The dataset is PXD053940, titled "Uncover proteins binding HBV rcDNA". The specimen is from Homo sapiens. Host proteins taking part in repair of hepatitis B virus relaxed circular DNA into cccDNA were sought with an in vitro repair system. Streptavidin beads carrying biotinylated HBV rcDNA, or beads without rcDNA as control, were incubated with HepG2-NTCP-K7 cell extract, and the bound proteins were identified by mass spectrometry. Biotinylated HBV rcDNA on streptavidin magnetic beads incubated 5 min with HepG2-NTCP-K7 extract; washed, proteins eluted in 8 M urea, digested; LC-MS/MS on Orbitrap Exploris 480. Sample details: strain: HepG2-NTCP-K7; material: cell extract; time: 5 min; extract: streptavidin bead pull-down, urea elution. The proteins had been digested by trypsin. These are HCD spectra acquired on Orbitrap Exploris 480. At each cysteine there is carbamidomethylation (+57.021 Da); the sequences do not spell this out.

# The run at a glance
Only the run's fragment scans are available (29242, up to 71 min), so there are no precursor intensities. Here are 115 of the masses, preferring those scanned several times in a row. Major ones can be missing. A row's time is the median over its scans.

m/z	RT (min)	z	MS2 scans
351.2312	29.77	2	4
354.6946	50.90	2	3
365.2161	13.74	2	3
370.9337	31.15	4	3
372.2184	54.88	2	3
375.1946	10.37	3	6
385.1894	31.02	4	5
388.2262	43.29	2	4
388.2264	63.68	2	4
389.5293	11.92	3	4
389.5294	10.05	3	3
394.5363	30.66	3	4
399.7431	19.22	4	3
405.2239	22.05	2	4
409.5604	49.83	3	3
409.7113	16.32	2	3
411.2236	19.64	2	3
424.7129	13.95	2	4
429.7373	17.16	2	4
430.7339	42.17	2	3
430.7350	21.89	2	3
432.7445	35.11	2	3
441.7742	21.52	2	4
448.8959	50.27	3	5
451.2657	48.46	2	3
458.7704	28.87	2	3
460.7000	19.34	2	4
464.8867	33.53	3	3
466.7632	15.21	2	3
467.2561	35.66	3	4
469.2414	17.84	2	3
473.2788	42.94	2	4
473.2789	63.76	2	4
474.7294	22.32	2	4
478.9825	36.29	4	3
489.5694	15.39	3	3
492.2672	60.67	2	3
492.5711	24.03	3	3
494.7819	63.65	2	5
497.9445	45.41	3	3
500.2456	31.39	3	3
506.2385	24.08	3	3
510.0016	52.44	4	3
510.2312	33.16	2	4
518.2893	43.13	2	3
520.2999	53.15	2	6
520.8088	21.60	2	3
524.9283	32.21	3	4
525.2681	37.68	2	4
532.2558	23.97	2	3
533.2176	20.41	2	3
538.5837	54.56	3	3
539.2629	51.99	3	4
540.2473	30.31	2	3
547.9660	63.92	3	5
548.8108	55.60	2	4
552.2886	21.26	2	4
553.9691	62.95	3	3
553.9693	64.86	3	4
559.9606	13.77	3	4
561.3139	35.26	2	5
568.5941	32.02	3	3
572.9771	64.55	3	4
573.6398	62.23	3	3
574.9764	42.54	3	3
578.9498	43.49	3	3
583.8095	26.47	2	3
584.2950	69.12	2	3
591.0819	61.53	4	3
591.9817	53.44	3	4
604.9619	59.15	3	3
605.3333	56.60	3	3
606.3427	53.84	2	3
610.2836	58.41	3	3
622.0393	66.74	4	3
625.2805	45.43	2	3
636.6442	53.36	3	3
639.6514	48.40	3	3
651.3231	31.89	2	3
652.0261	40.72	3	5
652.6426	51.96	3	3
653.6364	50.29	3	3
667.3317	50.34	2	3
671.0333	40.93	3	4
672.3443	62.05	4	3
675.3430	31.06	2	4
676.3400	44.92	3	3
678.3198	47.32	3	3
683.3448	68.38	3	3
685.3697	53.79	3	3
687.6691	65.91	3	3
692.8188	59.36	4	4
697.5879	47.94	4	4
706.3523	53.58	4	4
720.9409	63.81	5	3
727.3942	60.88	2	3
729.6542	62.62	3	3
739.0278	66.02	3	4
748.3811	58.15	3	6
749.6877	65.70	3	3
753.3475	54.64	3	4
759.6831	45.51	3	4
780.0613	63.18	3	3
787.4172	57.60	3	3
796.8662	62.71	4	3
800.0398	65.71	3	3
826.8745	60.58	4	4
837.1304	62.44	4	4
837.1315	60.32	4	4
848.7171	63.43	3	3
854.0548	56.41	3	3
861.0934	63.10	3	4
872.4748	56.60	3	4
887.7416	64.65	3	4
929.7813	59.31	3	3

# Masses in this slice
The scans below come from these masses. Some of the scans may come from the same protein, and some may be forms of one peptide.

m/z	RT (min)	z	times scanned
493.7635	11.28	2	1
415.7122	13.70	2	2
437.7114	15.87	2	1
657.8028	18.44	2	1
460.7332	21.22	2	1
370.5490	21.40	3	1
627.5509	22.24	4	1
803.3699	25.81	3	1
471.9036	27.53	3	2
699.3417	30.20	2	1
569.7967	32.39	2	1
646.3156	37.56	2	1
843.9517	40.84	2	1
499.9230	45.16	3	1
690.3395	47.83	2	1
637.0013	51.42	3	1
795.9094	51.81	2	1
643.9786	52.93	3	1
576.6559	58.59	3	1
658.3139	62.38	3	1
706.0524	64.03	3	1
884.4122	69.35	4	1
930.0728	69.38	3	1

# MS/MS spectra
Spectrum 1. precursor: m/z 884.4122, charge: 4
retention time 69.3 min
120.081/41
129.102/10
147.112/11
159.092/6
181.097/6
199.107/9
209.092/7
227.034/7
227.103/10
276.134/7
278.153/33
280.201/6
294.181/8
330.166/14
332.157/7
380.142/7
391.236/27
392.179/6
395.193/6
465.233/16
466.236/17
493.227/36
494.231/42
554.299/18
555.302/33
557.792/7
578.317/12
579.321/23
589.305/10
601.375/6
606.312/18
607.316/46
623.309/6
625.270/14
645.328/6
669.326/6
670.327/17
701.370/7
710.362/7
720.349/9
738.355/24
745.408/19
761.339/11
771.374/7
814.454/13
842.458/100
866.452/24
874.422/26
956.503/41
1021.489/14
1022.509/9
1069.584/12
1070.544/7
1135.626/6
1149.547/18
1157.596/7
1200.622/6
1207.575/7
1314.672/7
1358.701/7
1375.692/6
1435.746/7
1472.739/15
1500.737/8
Rank 1: FRCPEALFQPSFLGMESCGIHETTFNSIMK [probable, 90%]
From: Actin, cytoplasmic 2 (ACTG1, P63261) (or a close relative)
Ion assignments:
m/z 120.08: imm F
m/z 129.10: y1-18
m/z 147.11: y1
m/z 278.15: y2
m/z 391.24: y3
m/z 761.34: b6
m/z 874.42: b7
m/z 1021.49: b8
m/z 1149.55: b9
m/z 1207.58: y10
Likely interfering peptide: EPLPPIQQHIWNMLNPPAEVTTK [z=3] - b2 227.10, y7 745.41, y8 842.46, y9 956.50, y10 1069.58, y11 1200.62, y12 1314.67

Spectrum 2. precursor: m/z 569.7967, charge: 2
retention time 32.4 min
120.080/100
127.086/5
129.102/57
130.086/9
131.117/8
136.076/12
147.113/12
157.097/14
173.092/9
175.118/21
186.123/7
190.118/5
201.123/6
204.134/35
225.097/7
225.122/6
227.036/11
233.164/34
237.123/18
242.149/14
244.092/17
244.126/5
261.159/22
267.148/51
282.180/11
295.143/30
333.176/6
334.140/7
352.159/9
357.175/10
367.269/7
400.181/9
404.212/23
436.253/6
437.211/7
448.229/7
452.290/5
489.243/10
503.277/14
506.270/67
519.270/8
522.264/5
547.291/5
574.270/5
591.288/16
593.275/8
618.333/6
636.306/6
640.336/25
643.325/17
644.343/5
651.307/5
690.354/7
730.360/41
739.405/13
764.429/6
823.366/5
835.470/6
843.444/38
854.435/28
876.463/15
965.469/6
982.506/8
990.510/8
Rank 1: (carb)-LQDVHVAEGK [probable, 90%]
From: Myosin light chain kinase, smooth muscle (MYLK, Q15746)
Ion assignments:
m/z 129.10: a1
m/z 130.09: y1-17
m/z 147.11: y1
m/z 157.10: b1
m/z 186.12: y2-18
m/z 204.13: y2
m/z 267.15: b2-18
m/z 333.18: y3
m/z 352.16: int DVH
m/z 357.18: int VAEG
m/z 400.18: b3
m/z 404.21: y4
m/z 437.21: int HVAE
m/z 503.28: y5
m/z 636.31: b5
m/z 640.34: y6
m/z 739.41: y7
m/z 854.44: y8
m/z 965.47: y9-17
m/z 982.51: y9

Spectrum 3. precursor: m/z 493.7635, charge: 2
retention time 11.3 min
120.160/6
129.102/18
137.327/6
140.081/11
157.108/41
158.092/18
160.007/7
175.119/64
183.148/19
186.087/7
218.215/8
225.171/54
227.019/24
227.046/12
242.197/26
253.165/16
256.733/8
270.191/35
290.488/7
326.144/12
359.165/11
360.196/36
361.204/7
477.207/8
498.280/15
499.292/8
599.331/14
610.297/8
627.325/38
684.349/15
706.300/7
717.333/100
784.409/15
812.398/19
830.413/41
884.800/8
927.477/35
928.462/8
Rank 1: RIPMEGQR [confident, 99%]
From: Myosin light chain kinase, smooth muscle (MYLK, Q15746)
Ion assignments:
m/z 157.11: y1-18
m/z 158.09: y1-17
m/z 175.12: y1
m/z 186.09: int GQ
m/z 242.20: a2
m/z 253.17: b2-17
m/z 270.19: b2
m/z 359.17: y6(2+)
m/z 360.20: y3
m/z 498.28: b4
m/z 599.33: a5
m/z 610.30: b5-17
m/z 627.33: b5
m/z 684.35: b6
m/z 717.33: y6
m/z 784.41: a7
m/z 812.40: b7
m/z 830.41: y7

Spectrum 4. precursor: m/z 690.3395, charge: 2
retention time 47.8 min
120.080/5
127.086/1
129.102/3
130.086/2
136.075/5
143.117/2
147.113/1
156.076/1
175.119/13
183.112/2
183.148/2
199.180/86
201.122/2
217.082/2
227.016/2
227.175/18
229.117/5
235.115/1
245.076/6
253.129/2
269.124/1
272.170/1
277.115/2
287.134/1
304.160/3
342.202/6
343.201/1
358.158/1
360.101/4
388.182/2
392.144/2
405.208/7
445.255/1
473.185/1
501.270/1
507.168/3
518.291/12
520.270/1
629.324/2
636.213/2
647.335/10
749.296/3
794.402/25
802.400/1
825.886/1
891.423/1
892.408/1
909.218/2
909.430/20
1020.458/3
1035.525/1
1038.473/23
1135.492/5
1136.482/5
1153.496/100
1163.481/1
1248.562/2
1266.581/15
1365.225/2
Rank 1: IIDEDFELTER [confident, 99%]
From: Myosin light chain kinase, smooth muscle (MYLK, Q15746)
Ion assignments:
m/z 120.08: imm F
m/z 175.12: y1
m/z 199.18: a2
m/z 201.12: int ID-28
m/z 217.08: int DE-28
m/z 227.18: b2
m/z 229.12: int ID
m/z 245.08: int DE
m/z 277.12: int FE
m/z 287.13: y2-17
m/z 304.16: y2
m/z 342.20: b3
m/z 358.16: int IDE
m/z 360.10: int DED
m/z 388.18: y3-17
m/z 392.14: int EDF
m/z 405.21: y3
m/z 473.19: int IDED
m/z 501.27: y4-17
m/z 507.17: int DEDF
m/z 518.29: y4
m/z 629.32: y5-18
m/z 647.34: y5
m/z 794.40: y6
m/z 891.42: y7-18
m/z 892.41: y7-17
m/z 909.43: y7
m/z 1020.46: y8-18
m/z 1038.47: y8
m/z 1135.49: y9-18
m/z 1153.50: y9
m/z 1248.56: y10-18
m/z 1266.58: y10

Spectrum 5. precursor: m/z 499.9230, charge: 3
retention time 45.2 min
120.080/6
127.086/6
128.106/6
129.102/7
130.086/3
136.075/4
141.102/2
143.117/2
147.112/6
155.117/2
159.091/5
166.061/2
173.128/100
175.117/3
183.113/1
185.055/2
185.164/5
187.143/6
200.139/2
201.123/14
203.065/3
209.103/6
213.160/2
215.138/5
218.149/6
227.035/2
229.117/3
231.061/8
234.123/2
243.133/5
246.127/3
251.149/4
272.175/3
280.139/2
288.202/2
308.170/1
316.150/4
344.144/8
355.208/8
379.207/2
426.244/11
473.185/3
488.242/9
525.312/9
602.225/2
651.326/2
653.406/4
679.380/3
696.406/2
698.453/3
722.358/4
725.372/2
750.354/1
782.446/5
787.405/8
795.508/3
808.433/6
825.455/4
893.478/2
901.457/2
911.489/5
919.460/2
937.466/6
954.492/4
Rank 1: SIDDLEEK(carb)VAHAK [possible, 55%]
From: Isoform 3 of Tropomyosin alpha-1 chain (TPM1, P09493-3) (or a close relative), if the peptide is right
Ion assignments:
m/z 129.10: y1-18
m/z 130.09: y1-17
m/z 147.11: y1
m/z 173.13: a2
m/z 183.11: b2-18
m/z 200.14: y2-18
m/z 201.12: b2
m/z 203.07: int DD-28
m/z 209.10: int AH
m/z 215.14: int LE-28
m/z 218.15: y2
m/z 229.12: int ID
m/z 231.06: int DD
m/z 243.13: int LE
m/z 280.14: int AHA
m/z 308.17: int VAH
m/z 316.15: b3
m/z 344.14: int IDD
m/z 355.21: y3
m/z 379.21: int VAHA
m/z 426.24: y4
m/z 473.19: int DDLE
m/z 525.31: y5
m/z 679.38: y6-17
m/z 696.41: y6
m/z 808.43: y7-17
m/z 825.46: y7
m/z 937.47: y8-17
m/z 954.49: y8

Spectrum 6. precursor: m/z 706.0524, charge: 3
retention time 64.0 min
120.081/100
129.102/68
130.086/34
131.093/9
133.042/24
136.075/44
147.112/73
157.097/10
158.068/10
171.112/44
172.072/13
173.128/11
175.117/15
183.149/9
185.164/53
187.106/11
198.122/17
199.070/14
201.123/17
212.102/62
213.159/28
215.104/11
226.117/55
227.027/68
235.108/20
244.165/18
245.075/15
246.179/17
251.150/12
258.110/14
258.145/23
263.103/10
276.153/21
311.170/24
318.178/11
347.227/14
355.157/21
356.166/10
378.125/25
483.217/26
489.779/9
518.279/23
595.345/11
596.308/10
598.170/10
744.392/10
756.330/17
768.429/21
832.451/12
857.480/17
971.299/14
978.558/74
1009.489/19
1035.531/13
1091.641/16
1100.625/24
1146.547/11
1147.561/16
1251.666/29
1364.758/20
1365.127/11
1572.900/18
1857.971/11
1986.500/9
Rank 1: IGVPQEQLCLPLHILEEK [confident, 99%]
From: DISP complex protein LRCH3 (LRCH3, Q96II8)
Ion assignments:
m/z 129.10: y1-18
m/z 130.09: y1-17
m/z 133.04: imm C(cam)
m/z 147.11: y1
m/z 171.11: b2
m/z 258.15: y2-18
m/z 276.15: y2
m/z 355.16: int PQE
m/z 483.22: int PQEQ
m/z 489.78: y8(2+)
m/z 518.28: y4
m/z 756.33: int PQEQLC
m/z 768.43: y6
m/z 978.56: y8
m/z 1091.64: y9
m/z 1251.67: y10
m/z 1364.76: y11

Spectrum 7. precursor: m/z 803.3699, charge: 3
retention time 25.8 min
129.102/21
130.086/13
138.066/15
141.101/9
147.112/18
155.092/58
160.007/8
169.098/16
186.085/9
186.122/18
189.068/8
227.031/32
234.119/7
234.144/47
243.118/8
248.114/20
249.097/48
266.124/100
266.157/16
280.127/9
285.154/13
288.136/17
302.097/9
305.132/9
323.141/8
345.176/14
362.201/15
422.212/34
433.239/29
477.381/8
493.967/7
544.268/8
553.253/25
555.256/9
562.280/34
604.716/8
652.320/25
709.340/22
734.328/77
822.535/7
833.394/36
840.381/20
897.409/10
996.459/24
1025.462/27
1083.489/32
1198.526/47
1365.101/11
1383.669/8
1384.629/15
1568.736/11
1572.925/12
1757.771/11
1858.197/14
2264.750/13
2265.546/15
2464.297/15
Rank 1: unassigned

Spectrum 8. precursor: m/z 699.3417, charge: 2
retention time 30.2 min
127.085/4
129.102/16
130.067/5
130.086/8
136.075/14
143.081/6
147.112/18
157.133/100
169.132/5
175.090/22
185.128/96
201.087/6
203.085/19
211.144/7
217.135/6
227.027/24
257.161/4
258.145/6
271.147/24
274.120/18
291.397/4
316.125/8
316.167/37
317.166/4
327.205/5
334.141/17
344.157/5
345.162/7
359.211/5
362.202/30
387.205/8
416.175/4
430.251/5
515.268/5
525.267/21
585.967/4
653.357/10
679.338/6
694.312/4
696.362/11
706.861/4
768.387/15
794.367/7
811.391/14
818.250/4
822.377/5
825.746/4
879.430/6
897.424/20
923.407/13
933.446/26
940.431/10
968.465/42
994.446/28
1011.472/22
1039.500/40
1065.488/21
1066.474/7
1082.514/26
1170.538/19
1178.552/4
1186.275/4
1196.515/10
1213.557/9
Rank 1: ALMAAEDK(carb)YSQK [probable, 90%]
From: Isoform 3 of Tropomyosin alpha-1 chain (TPM1, P09493-3) (or a close relative)
Ion assignments:
m/z 129.10: y1-18
m/z 130.09: y1-17
m/z 136.08: imm Y
m/z 143.08: int AA
m/z 147.11: y1
m/z 157.13: a2
m/z 175.09: int MA-28
m/z 185.13: b2
m/z 201.09: int AE
m/z 203.09: int MA
m/z 257.16: y2-18
m/z 258.15: y2-17
m/z 274.12: int MAA
m/z 316.17: b3
m/z 359.21: a4
m/z 362.20: y3
m/z 387.21: b4
m/z 416.18: int EDK(carb)
m/z 525.27: y4
m/z 679.34: y5-17
m/z 696.36: y5
m/z 794.37: y6-17
m/z 811.39: y6
m/z 923.41: y7-17
m/z 940.43: y7
m/z 994.45: y8-17
m/z 1011.47: y8
m/z 1065.49: y9-17
m/z 1082.51: y9
m/z 1196.52: y10-17
m/z 1213.56: y10

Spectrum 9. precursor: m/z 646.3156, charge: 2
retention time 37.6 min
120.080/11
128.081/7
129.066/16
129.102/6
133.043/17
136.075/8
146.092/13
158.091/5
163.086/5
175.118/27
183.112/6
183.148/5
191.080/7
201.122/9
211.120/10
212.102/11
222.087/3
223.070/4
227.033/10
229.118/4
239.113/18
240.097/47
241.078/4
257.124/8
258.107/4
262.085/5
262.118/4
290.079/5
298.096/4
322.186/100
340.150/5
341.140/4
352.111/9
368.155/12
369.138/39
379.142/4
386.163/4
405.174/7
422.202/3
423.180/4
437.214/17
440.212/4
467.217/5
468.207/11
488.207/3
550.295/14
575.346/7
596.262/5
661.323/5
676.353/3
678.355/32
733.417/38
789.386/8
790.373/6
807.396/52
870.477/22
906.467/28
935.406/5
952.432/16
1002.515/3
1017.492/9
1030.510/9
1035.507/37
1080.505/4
Rank 1: QQEVEQLDFR [confident, 99%]
From: Myosin light chain kinase, smooth muscle (MYLK, Q15746)
Ion assignments:
m/z 120.08: imm F
m/z 158.09: y1-17
m/z 175.12: y1
m/z 201.12: int EV-28
m/z 229.12: int EV
m/z 239.11: b2-18
m/z 240.10: b2-17
m/z 257.12: b2
m/z 258.11: int QE
m/z 322.19: y2
m/z 368.16: b3-18
m/z 369.14: b3-17
m/z 386.16: b3
m/z 437.21: y3
m/z 468.21: b4-17
m/z 550.30: y4
m/z 596.26: b5-18
m/z 661.32: y5-17
m/z 678.36: y5
m/z 789.39: y6-18
m/z 790.37: y6-17
m/z 807.40: y6
m/z 906.47: y7
m/z 952.43: b8-18
m/z 1017.49: y8-18
m/z 1035.51: y8

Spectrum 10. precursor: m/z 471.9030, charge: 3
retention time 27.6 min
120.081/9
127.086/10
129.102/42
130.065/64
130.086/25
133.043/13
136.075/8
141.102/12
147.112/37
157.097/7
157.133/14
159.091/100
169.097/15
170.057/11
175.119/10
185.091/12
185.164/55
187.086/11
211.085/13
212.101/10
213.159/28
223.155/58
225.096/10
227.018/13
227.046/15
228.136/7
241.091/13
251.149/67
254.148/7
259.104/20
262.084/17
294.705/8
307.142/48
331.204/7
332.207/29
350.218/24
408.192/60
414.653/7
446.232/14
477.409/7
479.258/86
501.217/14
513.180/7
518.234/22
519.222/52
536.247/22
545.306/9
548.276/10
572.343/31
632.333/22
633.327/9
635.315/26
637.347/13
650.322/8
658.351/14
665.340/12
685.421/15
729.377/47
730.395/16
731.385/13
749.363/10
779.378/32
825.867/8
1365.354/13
Rank 1: HIVEWNVQTCK [confident, 99%]
From: WD repeat-containing protein 43 (WDR43, Q15061)
Ion assignments:
m/z 129.10: y1-18
m/z 130.09: y1-17
m/z 133.04: imm C(cam)
m/z 147.11: y1
m/z 159.09: imm W
m/z 185.16: int IV-28
m/z 213.16: int IV
m/z 223.16: a2
m/z 228.14: int VQ
m/z 251.15: b2
m/z 262.08: int TC
m/z 307.14: y2
m/z 332.21: b3-18
m/z 350.22: b3
m/z 408.19: y3
m/z 479.26: b4
m/z 518.23: y4-18
m/z 519.22: y4-17
m/z 536.25: y4
m/z 635.32: y5
m/z 637.35: a5
m/z 665.34: b5
m/z 749.36: y6
m/z 779.38: b6

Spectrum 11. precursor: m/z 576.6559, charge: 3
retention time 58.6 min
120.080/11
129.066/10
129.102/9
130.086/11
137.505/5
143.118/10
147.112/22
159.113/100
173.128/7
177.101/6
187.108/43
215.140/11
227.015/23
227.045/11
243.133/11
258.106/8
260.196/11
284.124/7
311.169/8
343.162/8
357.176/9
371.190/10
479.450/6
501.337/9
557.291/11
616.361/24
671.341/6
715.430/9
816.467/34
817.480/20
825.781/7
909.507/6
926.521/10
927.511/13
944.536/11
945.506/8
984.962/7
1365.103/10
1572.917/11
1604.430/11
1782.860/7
Rank 1: SVIEQGGIQTVDQLIK [confident, 99%]
From: Programmed cell death 6-interacting protein (PDCD6IP, Q8WUM4)
Ion assignments:
m/z 129.10: y1-18
m/z 130.09: y1-17
m/z 147.11: y1
m/z 159.11: a2
m/z 187.11: b2
m/z 215.14: int IE-28
m/z 243.13: int IE
m/z 258.11: int EQ
m/z 260.20: y2
m/z 343.16: int VDQ
m/z 357.18: int DQL
m/z 371.19: int IEQ
m/z 501.34: y4
m/z 557.29: b5
m/z 616.36: y5
m/z 671.34: b7
m/z 715.43: y6
m/z 816.47: y7
m/z 926.52: y8-18
m/z 927.51: y8-17
m/z 944.54: y8

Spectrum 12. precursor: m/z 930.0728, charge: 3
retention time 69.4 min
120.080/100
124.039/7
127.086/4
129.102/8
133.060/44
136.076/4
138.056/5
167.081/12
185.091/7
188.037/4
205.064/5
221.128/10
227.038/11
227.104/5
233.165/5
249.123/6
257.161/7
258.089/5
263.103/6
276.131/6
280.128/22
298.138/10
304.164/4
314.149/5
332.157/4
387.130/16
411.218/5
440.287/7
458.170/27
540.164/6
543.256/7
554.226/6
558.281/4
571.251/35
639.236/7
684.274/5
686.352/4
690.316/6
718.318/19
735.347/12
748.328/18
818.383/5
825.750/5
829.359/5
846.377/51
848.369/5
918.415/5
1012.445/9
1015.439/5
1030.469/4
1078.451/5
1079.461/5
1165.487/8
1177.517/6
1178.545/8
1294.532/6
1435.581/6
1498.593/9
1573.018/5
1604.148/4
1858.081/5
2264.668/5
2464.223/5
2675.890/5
Rank 1: CPEALFQPSFLGM(ox)ESCGIHETTFN [confident, 99%]
From: Actin, cytoplasmic 2 (ACTG1, P63261) (or a close relative)
Ion assignments:
m/z 120.08: imm F
m/z 133.06: y1
m/z 167.08: int PS-18
m/z 185.09: int PS
m/z 205.06: int GM(ox)
m/z 221.13: int TF-28
m/z 227.10: int PE
m/z 249.12: int TF
m/z 258.09: b2
m/z 263.10: y2-17
m/z 276.13: int FQ
m/z 280.13: y2
m/z 298.14: int PEA
m/z 314.15: int PSF-18
m/z 332.16: int PSF
m/z 387.13: b3
m/z 411.22: int PEAL
m/z 458.17: b4
m/z 543.26: a5
m/z 571.25: b5
m/z 686.35: int PEALFQ
m/z 718.32: b6
m/z 748.33: y6
m/z 818.38: a7
m/z 829.36: b7-17
m/z 846.38: b7
m/z 918.42: y8
m/z 1012.45: b9-18
m/z 1030.47: b9
m/z 1078.45: y9
m/z 1079.46: y9 13C
m/z 1165.49: y10
m/z 1177.52: b10
m/z 1294.53: y11
m/z 1498.59: y13

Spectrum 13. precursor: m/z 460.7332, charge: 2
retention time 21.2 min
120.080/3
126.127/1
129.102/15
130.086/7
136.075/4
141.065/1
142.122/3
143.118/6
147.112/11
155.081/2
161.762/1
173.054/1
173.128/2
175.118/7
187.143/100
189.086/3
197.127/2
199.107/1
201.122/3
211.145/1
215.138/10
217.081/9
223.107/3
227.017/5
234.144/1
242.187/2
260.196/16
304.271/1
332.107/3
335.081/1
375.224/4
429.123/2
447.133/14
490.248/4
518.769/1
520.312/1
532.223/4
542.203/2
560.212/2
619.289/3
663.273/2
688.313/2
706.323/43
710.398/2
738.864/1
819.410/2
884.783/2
Rank 1: TLSEDDLK [confident, 99%]
From: Myosin light chain kinase, smooth muscle (MYLK, Q15746)
Ion assignments:
m/z 129.10: y1-18
m/z 130.09: y1-17
m/z 147.11: y1
m/z 173.13: int LS-28
m/z 187.14: a2
m/z 189.09: int SE-28
m/z 197.13: b2-18
m/z 201.12: int LS
m/z 215.14: b2
m/z 217.08: int SE
m/z 242.19: y2-18
m/z 260.20: y2
m/z 332.11: int SED
m/z 375.22: y3
m/z 447.13: int SEDD
m/z 490.25: y4
m/z 619.29: y5
m/z 688.31: y6-18
m/z 706.32: y6
m/z 819.41: y7

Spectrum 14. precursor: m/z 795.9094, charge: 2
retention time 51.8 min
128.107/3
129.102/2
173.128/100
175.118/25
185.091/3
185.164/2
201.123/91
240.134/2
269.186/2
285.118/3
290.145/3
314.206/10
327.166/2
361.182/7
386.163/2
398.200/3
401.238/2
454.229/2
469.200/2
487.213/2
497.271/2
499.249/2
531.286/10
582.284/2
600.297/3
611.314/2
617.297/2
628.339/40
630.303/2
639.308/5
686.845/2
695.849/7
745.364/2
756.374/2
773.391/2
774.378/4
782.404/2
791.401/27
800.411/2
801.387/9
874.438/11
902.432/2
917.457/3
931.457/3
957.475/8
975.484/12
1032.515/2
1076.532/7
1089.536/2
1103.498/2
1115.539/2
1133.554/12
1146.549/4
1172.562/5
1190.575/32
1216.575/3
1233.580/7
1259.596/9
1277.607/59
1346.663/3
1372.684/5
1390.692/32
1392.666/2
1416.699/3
Rank 1: no peptide assigned

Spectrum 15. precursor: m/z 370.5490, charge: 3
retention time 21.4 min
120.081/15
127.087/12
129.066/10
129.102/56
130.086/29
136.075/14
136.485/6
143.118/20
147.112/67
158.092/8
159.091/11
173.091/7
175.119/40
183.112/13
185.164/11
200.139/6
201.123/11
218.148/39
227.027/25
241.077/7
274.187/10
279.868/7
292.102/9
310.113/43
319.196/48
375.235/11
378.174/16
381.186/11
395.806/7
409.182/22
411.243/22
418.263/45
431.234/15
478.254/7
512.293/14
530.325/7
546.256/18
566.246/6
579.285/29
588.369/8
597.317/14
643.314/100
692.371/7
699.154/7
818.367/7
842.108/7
Rank 1: GDHVIGIVTAK [confident, 99%]
From: Exosome complex component RRP40 (EXOSC3, Q9NQT5)
Ion assignments:
m/z 129.10: y1-18
m/z 130.09: y1-17
m/z 147.11: y1
m/z 200.14: y2-18
m/z 201.12: y2-17
m/z 218.15: y2
m/z 292.10: b3-18
m/z 310.11: b3
m/z 319.20: y3
m/z 381.19: a4
m/z 409.18: b4
m/z 418.26: y4
m/z 579.29: b6
m/z 588.37: y6
m/z 692.37: b7

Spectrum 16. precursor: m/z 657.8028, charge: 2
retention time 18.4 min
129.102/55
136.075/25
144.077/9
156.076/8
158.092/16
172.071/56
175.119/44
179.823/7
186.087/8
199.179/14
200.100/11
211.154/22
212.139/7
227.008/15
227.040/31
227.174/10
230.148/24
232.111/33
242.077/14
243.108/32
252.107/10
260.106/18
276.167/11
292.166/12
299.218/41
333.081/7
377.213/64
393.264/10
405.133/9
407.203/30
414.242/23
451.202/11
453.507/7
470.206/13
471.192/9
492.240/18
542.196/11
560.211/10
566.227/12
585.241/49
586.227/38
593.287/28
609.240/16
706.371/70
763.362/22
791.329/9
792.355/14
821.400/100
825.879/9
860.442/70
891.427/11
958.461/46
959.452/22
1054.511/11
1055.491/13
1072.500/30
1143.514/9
Rank 1: (carb)-GAANHDLTDTTR [probable, 90%]
From: DISP complex protein LRCH3 (LRCH3, Q96II8)
Ion assignments:
m/z 144.08: a2
m/z 158.09: y1-17
m/z 172.07: b2
m/z 175.12: y1
m/z 186.09: int AN
m/z 243.11: b3
m/z 252.11: int NH
m/z 276.17: y2
m/z 377.21: y3
m/z 492.24: y4
m/z 593.29: y5
m/z 609.24: b6
m/z 706.37: y6
m/z 821.40: y7
m/z 958.46: y8
m/z 1072.50: y9

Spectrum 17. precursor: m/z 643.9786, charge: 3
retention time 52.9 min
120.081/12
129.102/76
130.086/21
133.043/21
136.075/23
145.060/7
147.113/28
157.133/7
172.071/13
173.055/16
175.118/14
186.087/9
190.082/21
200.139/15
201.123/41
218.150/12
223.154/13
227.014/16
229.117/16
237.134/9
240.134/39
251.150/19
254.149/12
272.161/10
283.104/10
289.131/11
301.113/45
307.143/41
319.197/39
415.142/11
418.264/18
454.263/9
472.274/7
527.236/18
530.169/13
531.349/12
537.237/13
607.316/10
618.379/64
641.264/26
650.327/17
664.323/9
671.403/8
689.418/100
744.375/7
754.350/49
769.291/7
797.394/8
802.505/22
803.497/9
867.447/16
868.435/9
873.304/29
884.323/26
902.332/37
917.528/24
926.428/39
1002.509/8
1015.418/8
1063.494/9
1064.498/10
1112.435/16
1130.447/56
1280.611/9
Rank 1: DGQVHLFEHILNGYCK [confident, 99%]
From: WD repeat-containing protein 43 (WDR43, Q15061)
Ion assignments:
m/z 120.08: imm F
m/z 129.10: y1-18
m/z 130.09: y1-17
m/z 133.04: imm C(cam)
m/z 136.08: imm Y
m/z 145.06: a2
m/z 147.11: y1
m/z 173.06: b2
m/z 283.10: b3-18
m/z 289.13: y2-18
m/z 301.11: b3
m/z 307.14: y2
m/z 527.24: y4
m/z 537.24: b5
m/z 641.26: y5
m/z 650.33: b6
m/z 754.35: y6
m/z 797.39: b7
m/z 867.45: y7
m/z 926.43: b8
m/z 1063.49: b9
m/z 1064.50: b9 13C
m/z 1280.61: y10

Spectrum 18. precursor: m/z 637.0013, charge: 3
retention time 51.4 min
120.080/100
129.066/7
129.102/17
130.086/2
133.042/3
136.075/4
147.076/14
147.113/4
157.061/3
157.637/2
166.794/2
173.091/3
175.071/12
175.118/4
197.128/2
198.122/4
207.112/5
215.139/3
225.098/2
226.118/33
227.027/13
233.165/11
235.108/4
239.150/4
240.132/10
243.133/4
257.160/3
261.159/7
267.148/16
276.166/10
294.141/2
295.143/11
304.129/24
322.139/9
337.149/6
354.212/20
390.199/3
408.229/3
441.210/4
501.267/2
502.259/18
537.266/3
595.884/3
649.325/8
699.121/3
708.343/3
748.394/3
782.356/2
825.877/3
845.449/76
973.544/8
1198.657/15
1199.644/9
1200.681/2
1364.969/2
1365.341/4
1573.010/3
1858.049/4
Rank 1: SSFFIEPQKPVFPETR [confident, 99%]
From: Chromosome alignment-maintaining phosphoprotein 1 (CHAMP1, Q96JM3)
Ion assignments:
m/z 120.08: imm F
m/z 147.08: a2
m/z 157.06: b2-18
m/z 175.07: b2
m/z 175.12: y1
m/z 197.13: int PV
m/z 198.12: int PQ-28
m/z 207.11: int SF-28
m/z 215.14: int IE-28
m/z 226.12: int PQ
m/z 233.17: int FI-28
m/z 235.11: int SF
m/z 243.13: int IE
m/z 257.16: int QK
m/z 261.16: int FI
m/z 267.15: int FF-28
m/z 276.17: y2
m/z 294.14: a3
m/z 295.14: int FF
m/z 304.13: b3-18
m/z 322.14: b3
m/z 354.21: int PQK
m/z 390.20: int FIE
m/z 408.23: int FFI
m/z 502.26: y4
m/z 537.27: int FFIE
m/z 649.33: y5
m/z 748.39: y6
m/z 845.45: y7
m/z 973.54: y8
m/z 1198.66: y10

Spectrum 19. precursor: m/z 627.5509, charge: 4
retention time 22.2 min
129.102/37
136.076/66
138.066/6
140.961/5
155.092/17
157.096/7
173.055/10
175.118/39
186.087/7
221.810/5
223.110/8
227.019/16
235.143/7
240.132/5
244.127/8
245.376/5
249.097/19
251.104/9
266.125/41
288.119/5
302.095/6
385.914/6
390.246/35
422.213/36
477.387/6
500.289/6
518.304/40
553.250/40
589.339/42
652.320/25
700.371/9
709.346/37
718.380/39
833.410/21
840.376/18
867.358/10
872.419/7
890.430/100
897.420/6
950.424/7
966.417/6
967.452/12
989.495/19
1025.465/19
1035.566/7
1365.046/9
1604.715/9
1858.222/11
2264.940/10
Rank 1: HQGVMVGMGQKDSYVGDEAQSKR [confident, 99%]
From: Actin, cytoplasmic 2 (ACTG1, P63261) (or a close relative)
Ion assignments:
m/z 129.10: int GV-28
m/z 136.08: imm Y
m/z 157.10: int GV
m/z 173.06: int GD
m/z 175.12: y1
m/z 186.09: int QG
m/z 240.13: y6(3+)
m/z 244.13: int KD
m/z 249.10: b2-17
m/z 266.13: b2
m/z 302.10: int GDE
m/z 390.25: y3
m/z 422.21: b4
m/z 500.29: y4-18
m/z 518.30: y4
m/z 553.25: b5
m/z 589.34: y5
m/z 652.32: b6
m/z 700.37: y6-18
m/z 709.35: b7
m/z 718.38: y6
m/z 833.41: y7
m/z 840.38: b8
m/z 872.42: y8-18
m/z 890.43: y8
m/z 989.50: y9
m/z 1025.47: b10

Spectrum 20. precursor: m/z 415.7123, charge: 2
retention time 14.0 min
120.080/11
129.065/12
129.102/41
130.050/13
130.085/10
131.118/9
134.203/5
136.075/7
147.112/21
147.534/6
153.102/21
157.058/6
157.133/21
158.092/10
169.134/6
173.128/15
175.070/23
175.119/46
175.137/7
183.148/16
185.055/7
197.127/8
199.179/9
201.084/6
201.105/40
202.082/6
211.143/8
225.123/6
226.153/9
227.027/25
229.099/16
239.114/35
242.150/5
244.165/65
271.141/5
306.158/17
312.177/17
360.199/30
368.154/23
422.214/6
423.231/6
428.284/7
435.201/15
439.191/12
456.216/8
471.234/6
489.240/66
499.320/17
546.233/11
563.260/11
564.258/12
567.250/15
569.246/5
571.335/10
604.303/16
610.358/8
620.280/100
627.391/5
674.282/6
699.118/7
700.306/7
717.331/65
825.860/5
Relative to scan 3, the neutral mass is about 156.10 Da lighter. Recurring here: scan 3's y1, y3 and y6.
Rank 1: IPMEGQR [confident, 99%]
From: Myosin light chain kinase, smooth muscle (MYLK, Q15746)
Ion assignments:
m/z 158.09: y1-17
m/z 175.12: y1
m/z 183.15: a2
m/z 211.14: b2
m/z 360.20: y3
m/z 489.24: y4
m/z 620.28: y5
m/z 700.31: y6-17
m/z 717.33: y6

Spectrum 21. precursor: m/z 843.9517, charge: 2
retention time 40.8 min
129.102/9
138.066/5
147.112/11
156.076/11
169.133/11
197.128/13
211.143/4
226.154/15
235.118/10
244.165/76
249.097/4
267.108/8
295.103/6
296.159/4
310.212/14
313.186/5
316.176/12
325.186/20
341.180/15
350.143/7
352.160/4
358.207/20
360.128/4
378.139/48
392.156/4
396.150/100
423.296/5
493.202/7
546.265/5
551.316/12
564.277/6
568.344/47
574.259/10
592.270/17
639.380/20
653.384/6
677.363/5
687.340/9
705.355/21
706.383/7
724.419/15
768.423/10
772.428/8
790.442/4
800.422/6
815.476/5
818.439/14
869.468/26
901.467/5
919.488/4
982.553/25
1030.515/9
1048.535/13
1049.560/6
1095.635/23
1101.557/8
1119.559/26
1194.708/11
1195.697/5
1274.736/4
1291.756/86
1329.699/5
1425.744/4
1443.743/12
Rank 1: EEHPVLLTEAPLNPK [probable, 90%]
From: Actin, cytoplasmic 2 (ACTG1, P63261) (or a close relative)
Ion assignments:
m/z 129.10: y1-18
m/z 147.11: y1
m/z 169.13: int PV-28
m/z 197.13: int PV
m/z 211.14: int PL
m/z 226.15: y2-18
m/z 235.12: int HP
m/z 244.17: y2
m/z 249.10: int EH-18
m/z 267.11: int EH
m/z 310.21: int PVL
m/z 325.19: int PLN
m/z 341.18: y3-17
m/z 358.21: y3
m/z 378.14: b3-18
m/z 396.15: b3
m/z 423.30: int PVLL
m/z 493.20: b4
m/z 551.32: y5-17
m/z 564.28: a5
m/z 568.34: y5
m/z 574.26: b5-18
m/z 592.27: b5
m/z 639.38: y6
m/z 653.38: int PVLLTE
m/z 677.36: a6
m/z 687.34: b6-18
m/z 705.36: b6
m/z 768.42: y7
m/z 790.44: a7
m/z 800.42: b7-18
m/z 818.44: b7
m/z 869.47: y8
m/z 901.47: b8-18
m/z 919.49: b8
m/z 982.55: y9
m/z 1030.52: b9-18
m/z 1048.54: b9
m/z 1095.64: y10
m/z 1101.56: b10-18
m/z 1119.56: b10
m/z 1194.71: y11
m/z 1274.74: y12-17
m/z 1291.76: y12
m/z 1329.70: b12
m/z 1425.74: b13-18
m/z 1443.74: b13

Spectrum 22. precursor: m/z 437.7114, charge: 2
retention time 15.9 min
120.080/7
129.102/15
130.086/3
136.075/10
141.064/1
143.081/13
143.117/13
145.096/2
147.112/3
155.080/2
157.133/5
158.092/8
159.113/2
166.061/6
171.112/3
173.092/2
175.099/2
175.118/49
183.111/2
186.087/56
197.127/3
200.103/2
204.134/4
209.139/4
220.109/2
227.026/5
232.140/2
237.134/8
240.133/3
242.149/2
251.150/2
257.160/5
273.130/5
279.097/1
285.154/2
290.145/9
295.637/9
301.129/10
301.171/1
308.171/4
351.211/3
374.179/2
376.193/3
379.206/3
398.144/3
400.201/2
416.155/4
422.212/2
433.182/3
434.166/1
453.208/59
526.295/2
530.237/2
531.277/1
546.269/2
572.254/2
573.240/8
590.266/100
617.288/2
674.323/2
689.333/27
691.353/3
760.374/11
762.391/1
Rank 1: (carb)-AAVHYDR [probable, 90%]
From: THO complex subunit 4 (ALYREF, Q86V81)
Ion assignments:
m/z 136.08: imm Y
m/z 143.12: int AV-28
m/z 158.09: a2
m/z 171.11: int AV
m/z 175.12: y1
m/z 186.09: b2
m/z 209.14: int VH-28
m/z 237.13: int VH
m/z 257.16: a3
m/z 279.10: int YD
m/z 285.15: b3
m/z 290.15: y2
m/z 295.64: y4(2+)
m/z 301.13: int HY
m/z 308.17: int AVH
m/z 416.16: int HYD
m/z 422.21: b4
m/z 453.21: y3
m/z 572.25: y4-18
m/z 573.24: y4-17
m/z 590.27: y4
m/z 689.33: y5
m/z 760.37: y6

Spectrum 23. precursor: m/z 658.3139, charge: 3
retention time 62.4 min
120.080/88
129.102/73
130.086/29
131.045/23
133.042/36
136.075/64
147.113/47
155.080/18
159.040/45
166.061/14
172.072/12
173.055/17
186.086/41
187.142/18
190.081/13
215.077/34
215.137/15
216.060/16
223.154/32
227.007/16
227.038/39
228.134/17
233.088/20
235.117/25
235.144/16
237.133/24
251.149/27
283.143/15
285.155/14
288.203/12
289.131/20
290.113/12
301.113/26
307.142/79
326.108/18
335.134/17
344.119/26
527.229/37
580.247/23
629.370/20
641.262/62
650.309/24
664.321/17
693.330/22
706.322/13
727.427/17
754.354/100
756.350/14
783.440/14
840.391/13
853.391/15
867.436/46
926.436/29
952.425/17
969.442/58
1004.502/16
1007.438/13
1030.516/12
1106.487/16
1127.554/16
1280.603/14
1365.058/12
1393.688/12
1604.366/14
Against scan 17, this peptide measures about 43.01 Da heavier. Recurring here: scan 17's y1, y2, y4, y5, y6, y7 and y10. Moved by the same mass: scan 17's b2 to 216.06, b3 to 344.12, b5 to 580.25, b6 to 693.33, b7 to 840.39.
Rank 1: (carb)-DGQVHLFEHILNGYCK [probable, 85%]
From: WD repeat-containing protein 43 (WDR43, Q15061)
Ion assignments:
m/z 120.08: imm F
m/z 129.10: y1-18
m/z 130.09: y1-17
m/z 131.05: a1
m/z 133.04: imm C(cam)
m/z 136.08: imm Y
m/z 147.11: y1
m/z 159.04: b1
m/z 172.07: int NG
m/z 186.09: int GQ
m/z 216.06: b2
m/z 223.15: int HL-28
m/z 228.13: int QV
m/z 237.13: int VH
m/z 251.15: int HL
m/z 285.16: int GQV
m/z 289.13: y2-18
m/z 290.11: y2-17
m/z 307.14: y2
m/z 326.11: b3-18
m/z 335.13: int NGY
m/z 344.12: b3
m/z 527.23: y4
m/z 580.25: b5
m/z 641.26: y5
m/z 693.33: b6
m/z 754.35: y6
m/z 840.39: b7
m/z 867.44: y7
m/z 952.43: b8-17
m/z 969.44: b8
m/z 1004.50: y8
m/z 1106.49: b9
m/z 1280.60: y10
m/z 1393.69: y11

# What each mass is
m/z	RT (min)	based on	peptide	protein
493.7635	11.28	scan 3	RIPMEGQR	MYLK
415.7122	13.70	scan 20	IPMEGQR	MYLK
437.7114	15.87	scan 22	(carb)-AAVHYDR	ALYREF
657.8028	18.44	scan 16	(carb)-GAANHDLTDTTR	LRCH3
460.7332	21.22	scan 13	TLSEDDLK	MYLK
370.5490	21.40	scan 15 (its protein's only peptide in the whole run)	GDHVIGIVTAK	EXOSC3 (rests on one peptide)
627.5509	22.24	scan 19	HQGVMVGMGQKDSYVGDEAQSKR	ACTG1 (or a close relative)
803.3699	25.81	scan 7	unknown	-
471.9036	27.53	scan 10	HIVEWNVQTCK	WDR43
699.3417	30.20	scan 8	ALMAAEDK(carb)YSQK	TPM1 (or a close relative)
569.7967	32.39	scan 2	(carb)-LQDVHVAEGK	MYLK
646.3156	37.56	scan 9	QQEVEQLDFR	MYLK
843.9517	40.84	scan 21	EEHPVLLTEAPLNPK	ACTG1 (or a close relative)
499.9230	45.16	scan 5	SIDDLEEK(carb)VAHAK (uncertain)	TPM1 (or a close relative), if the peptide is right
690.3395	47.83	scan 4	IIDEDFELTER	MYLK
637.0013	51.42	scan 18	SSFFIEPQKPVFPETR	CHAMP1
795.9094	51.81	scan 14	unknown	-
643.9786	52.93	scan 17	DGQVHLFEHILNGYCK	WDR43
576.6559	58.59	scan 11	SVIEQGGIQTVDQLIK	PDCD6IP
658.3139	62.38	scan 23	(carb)-DGQVHLFEHILNGYCK	WDR43
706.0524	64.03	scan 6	IGVPQEQLCLPLHILEEK	LRCH3
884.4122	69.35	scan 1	FRCPEALFQPSFLGMESCGIHETTFNSIMK	ACTG1 (or a close relative)
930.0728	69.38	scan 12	CPEALFQPSFLGM(ox)ESCGIHETTFN	ACTG1 (or a close relative)

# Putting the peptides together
- Scans 1, 12, 19 and 21: 4 peptides of Actin, cytoplasmic 2 (ACTG1, P63261). These scans cover residues 40-62, 99-113 and 255-284 of its 375 residues. Each could also come from a close relative.
- Scans 2, 3, 4, 9, 13 and 20: 6 peptides of Myosin light chain kinase, smooth muscle (MYLK, Q15746). These scans cover residues 402-409, 889-898, 909-916, 1104-1113 and 1550-1560 of its 1914 residues.
- Scans 6 and 16: 2 peptides of DISP complex protein LRCH3 (LRCH3, Q96II8). These scans cover residues 75-86 and 732-749 of its 777 residues.
- Scans 10, 17 and 23: 2 peptides of WD repeat-containing protein 43 (WDR43, Q15061). These scans cover residues 149-159 and 293-308 of its 677 residues.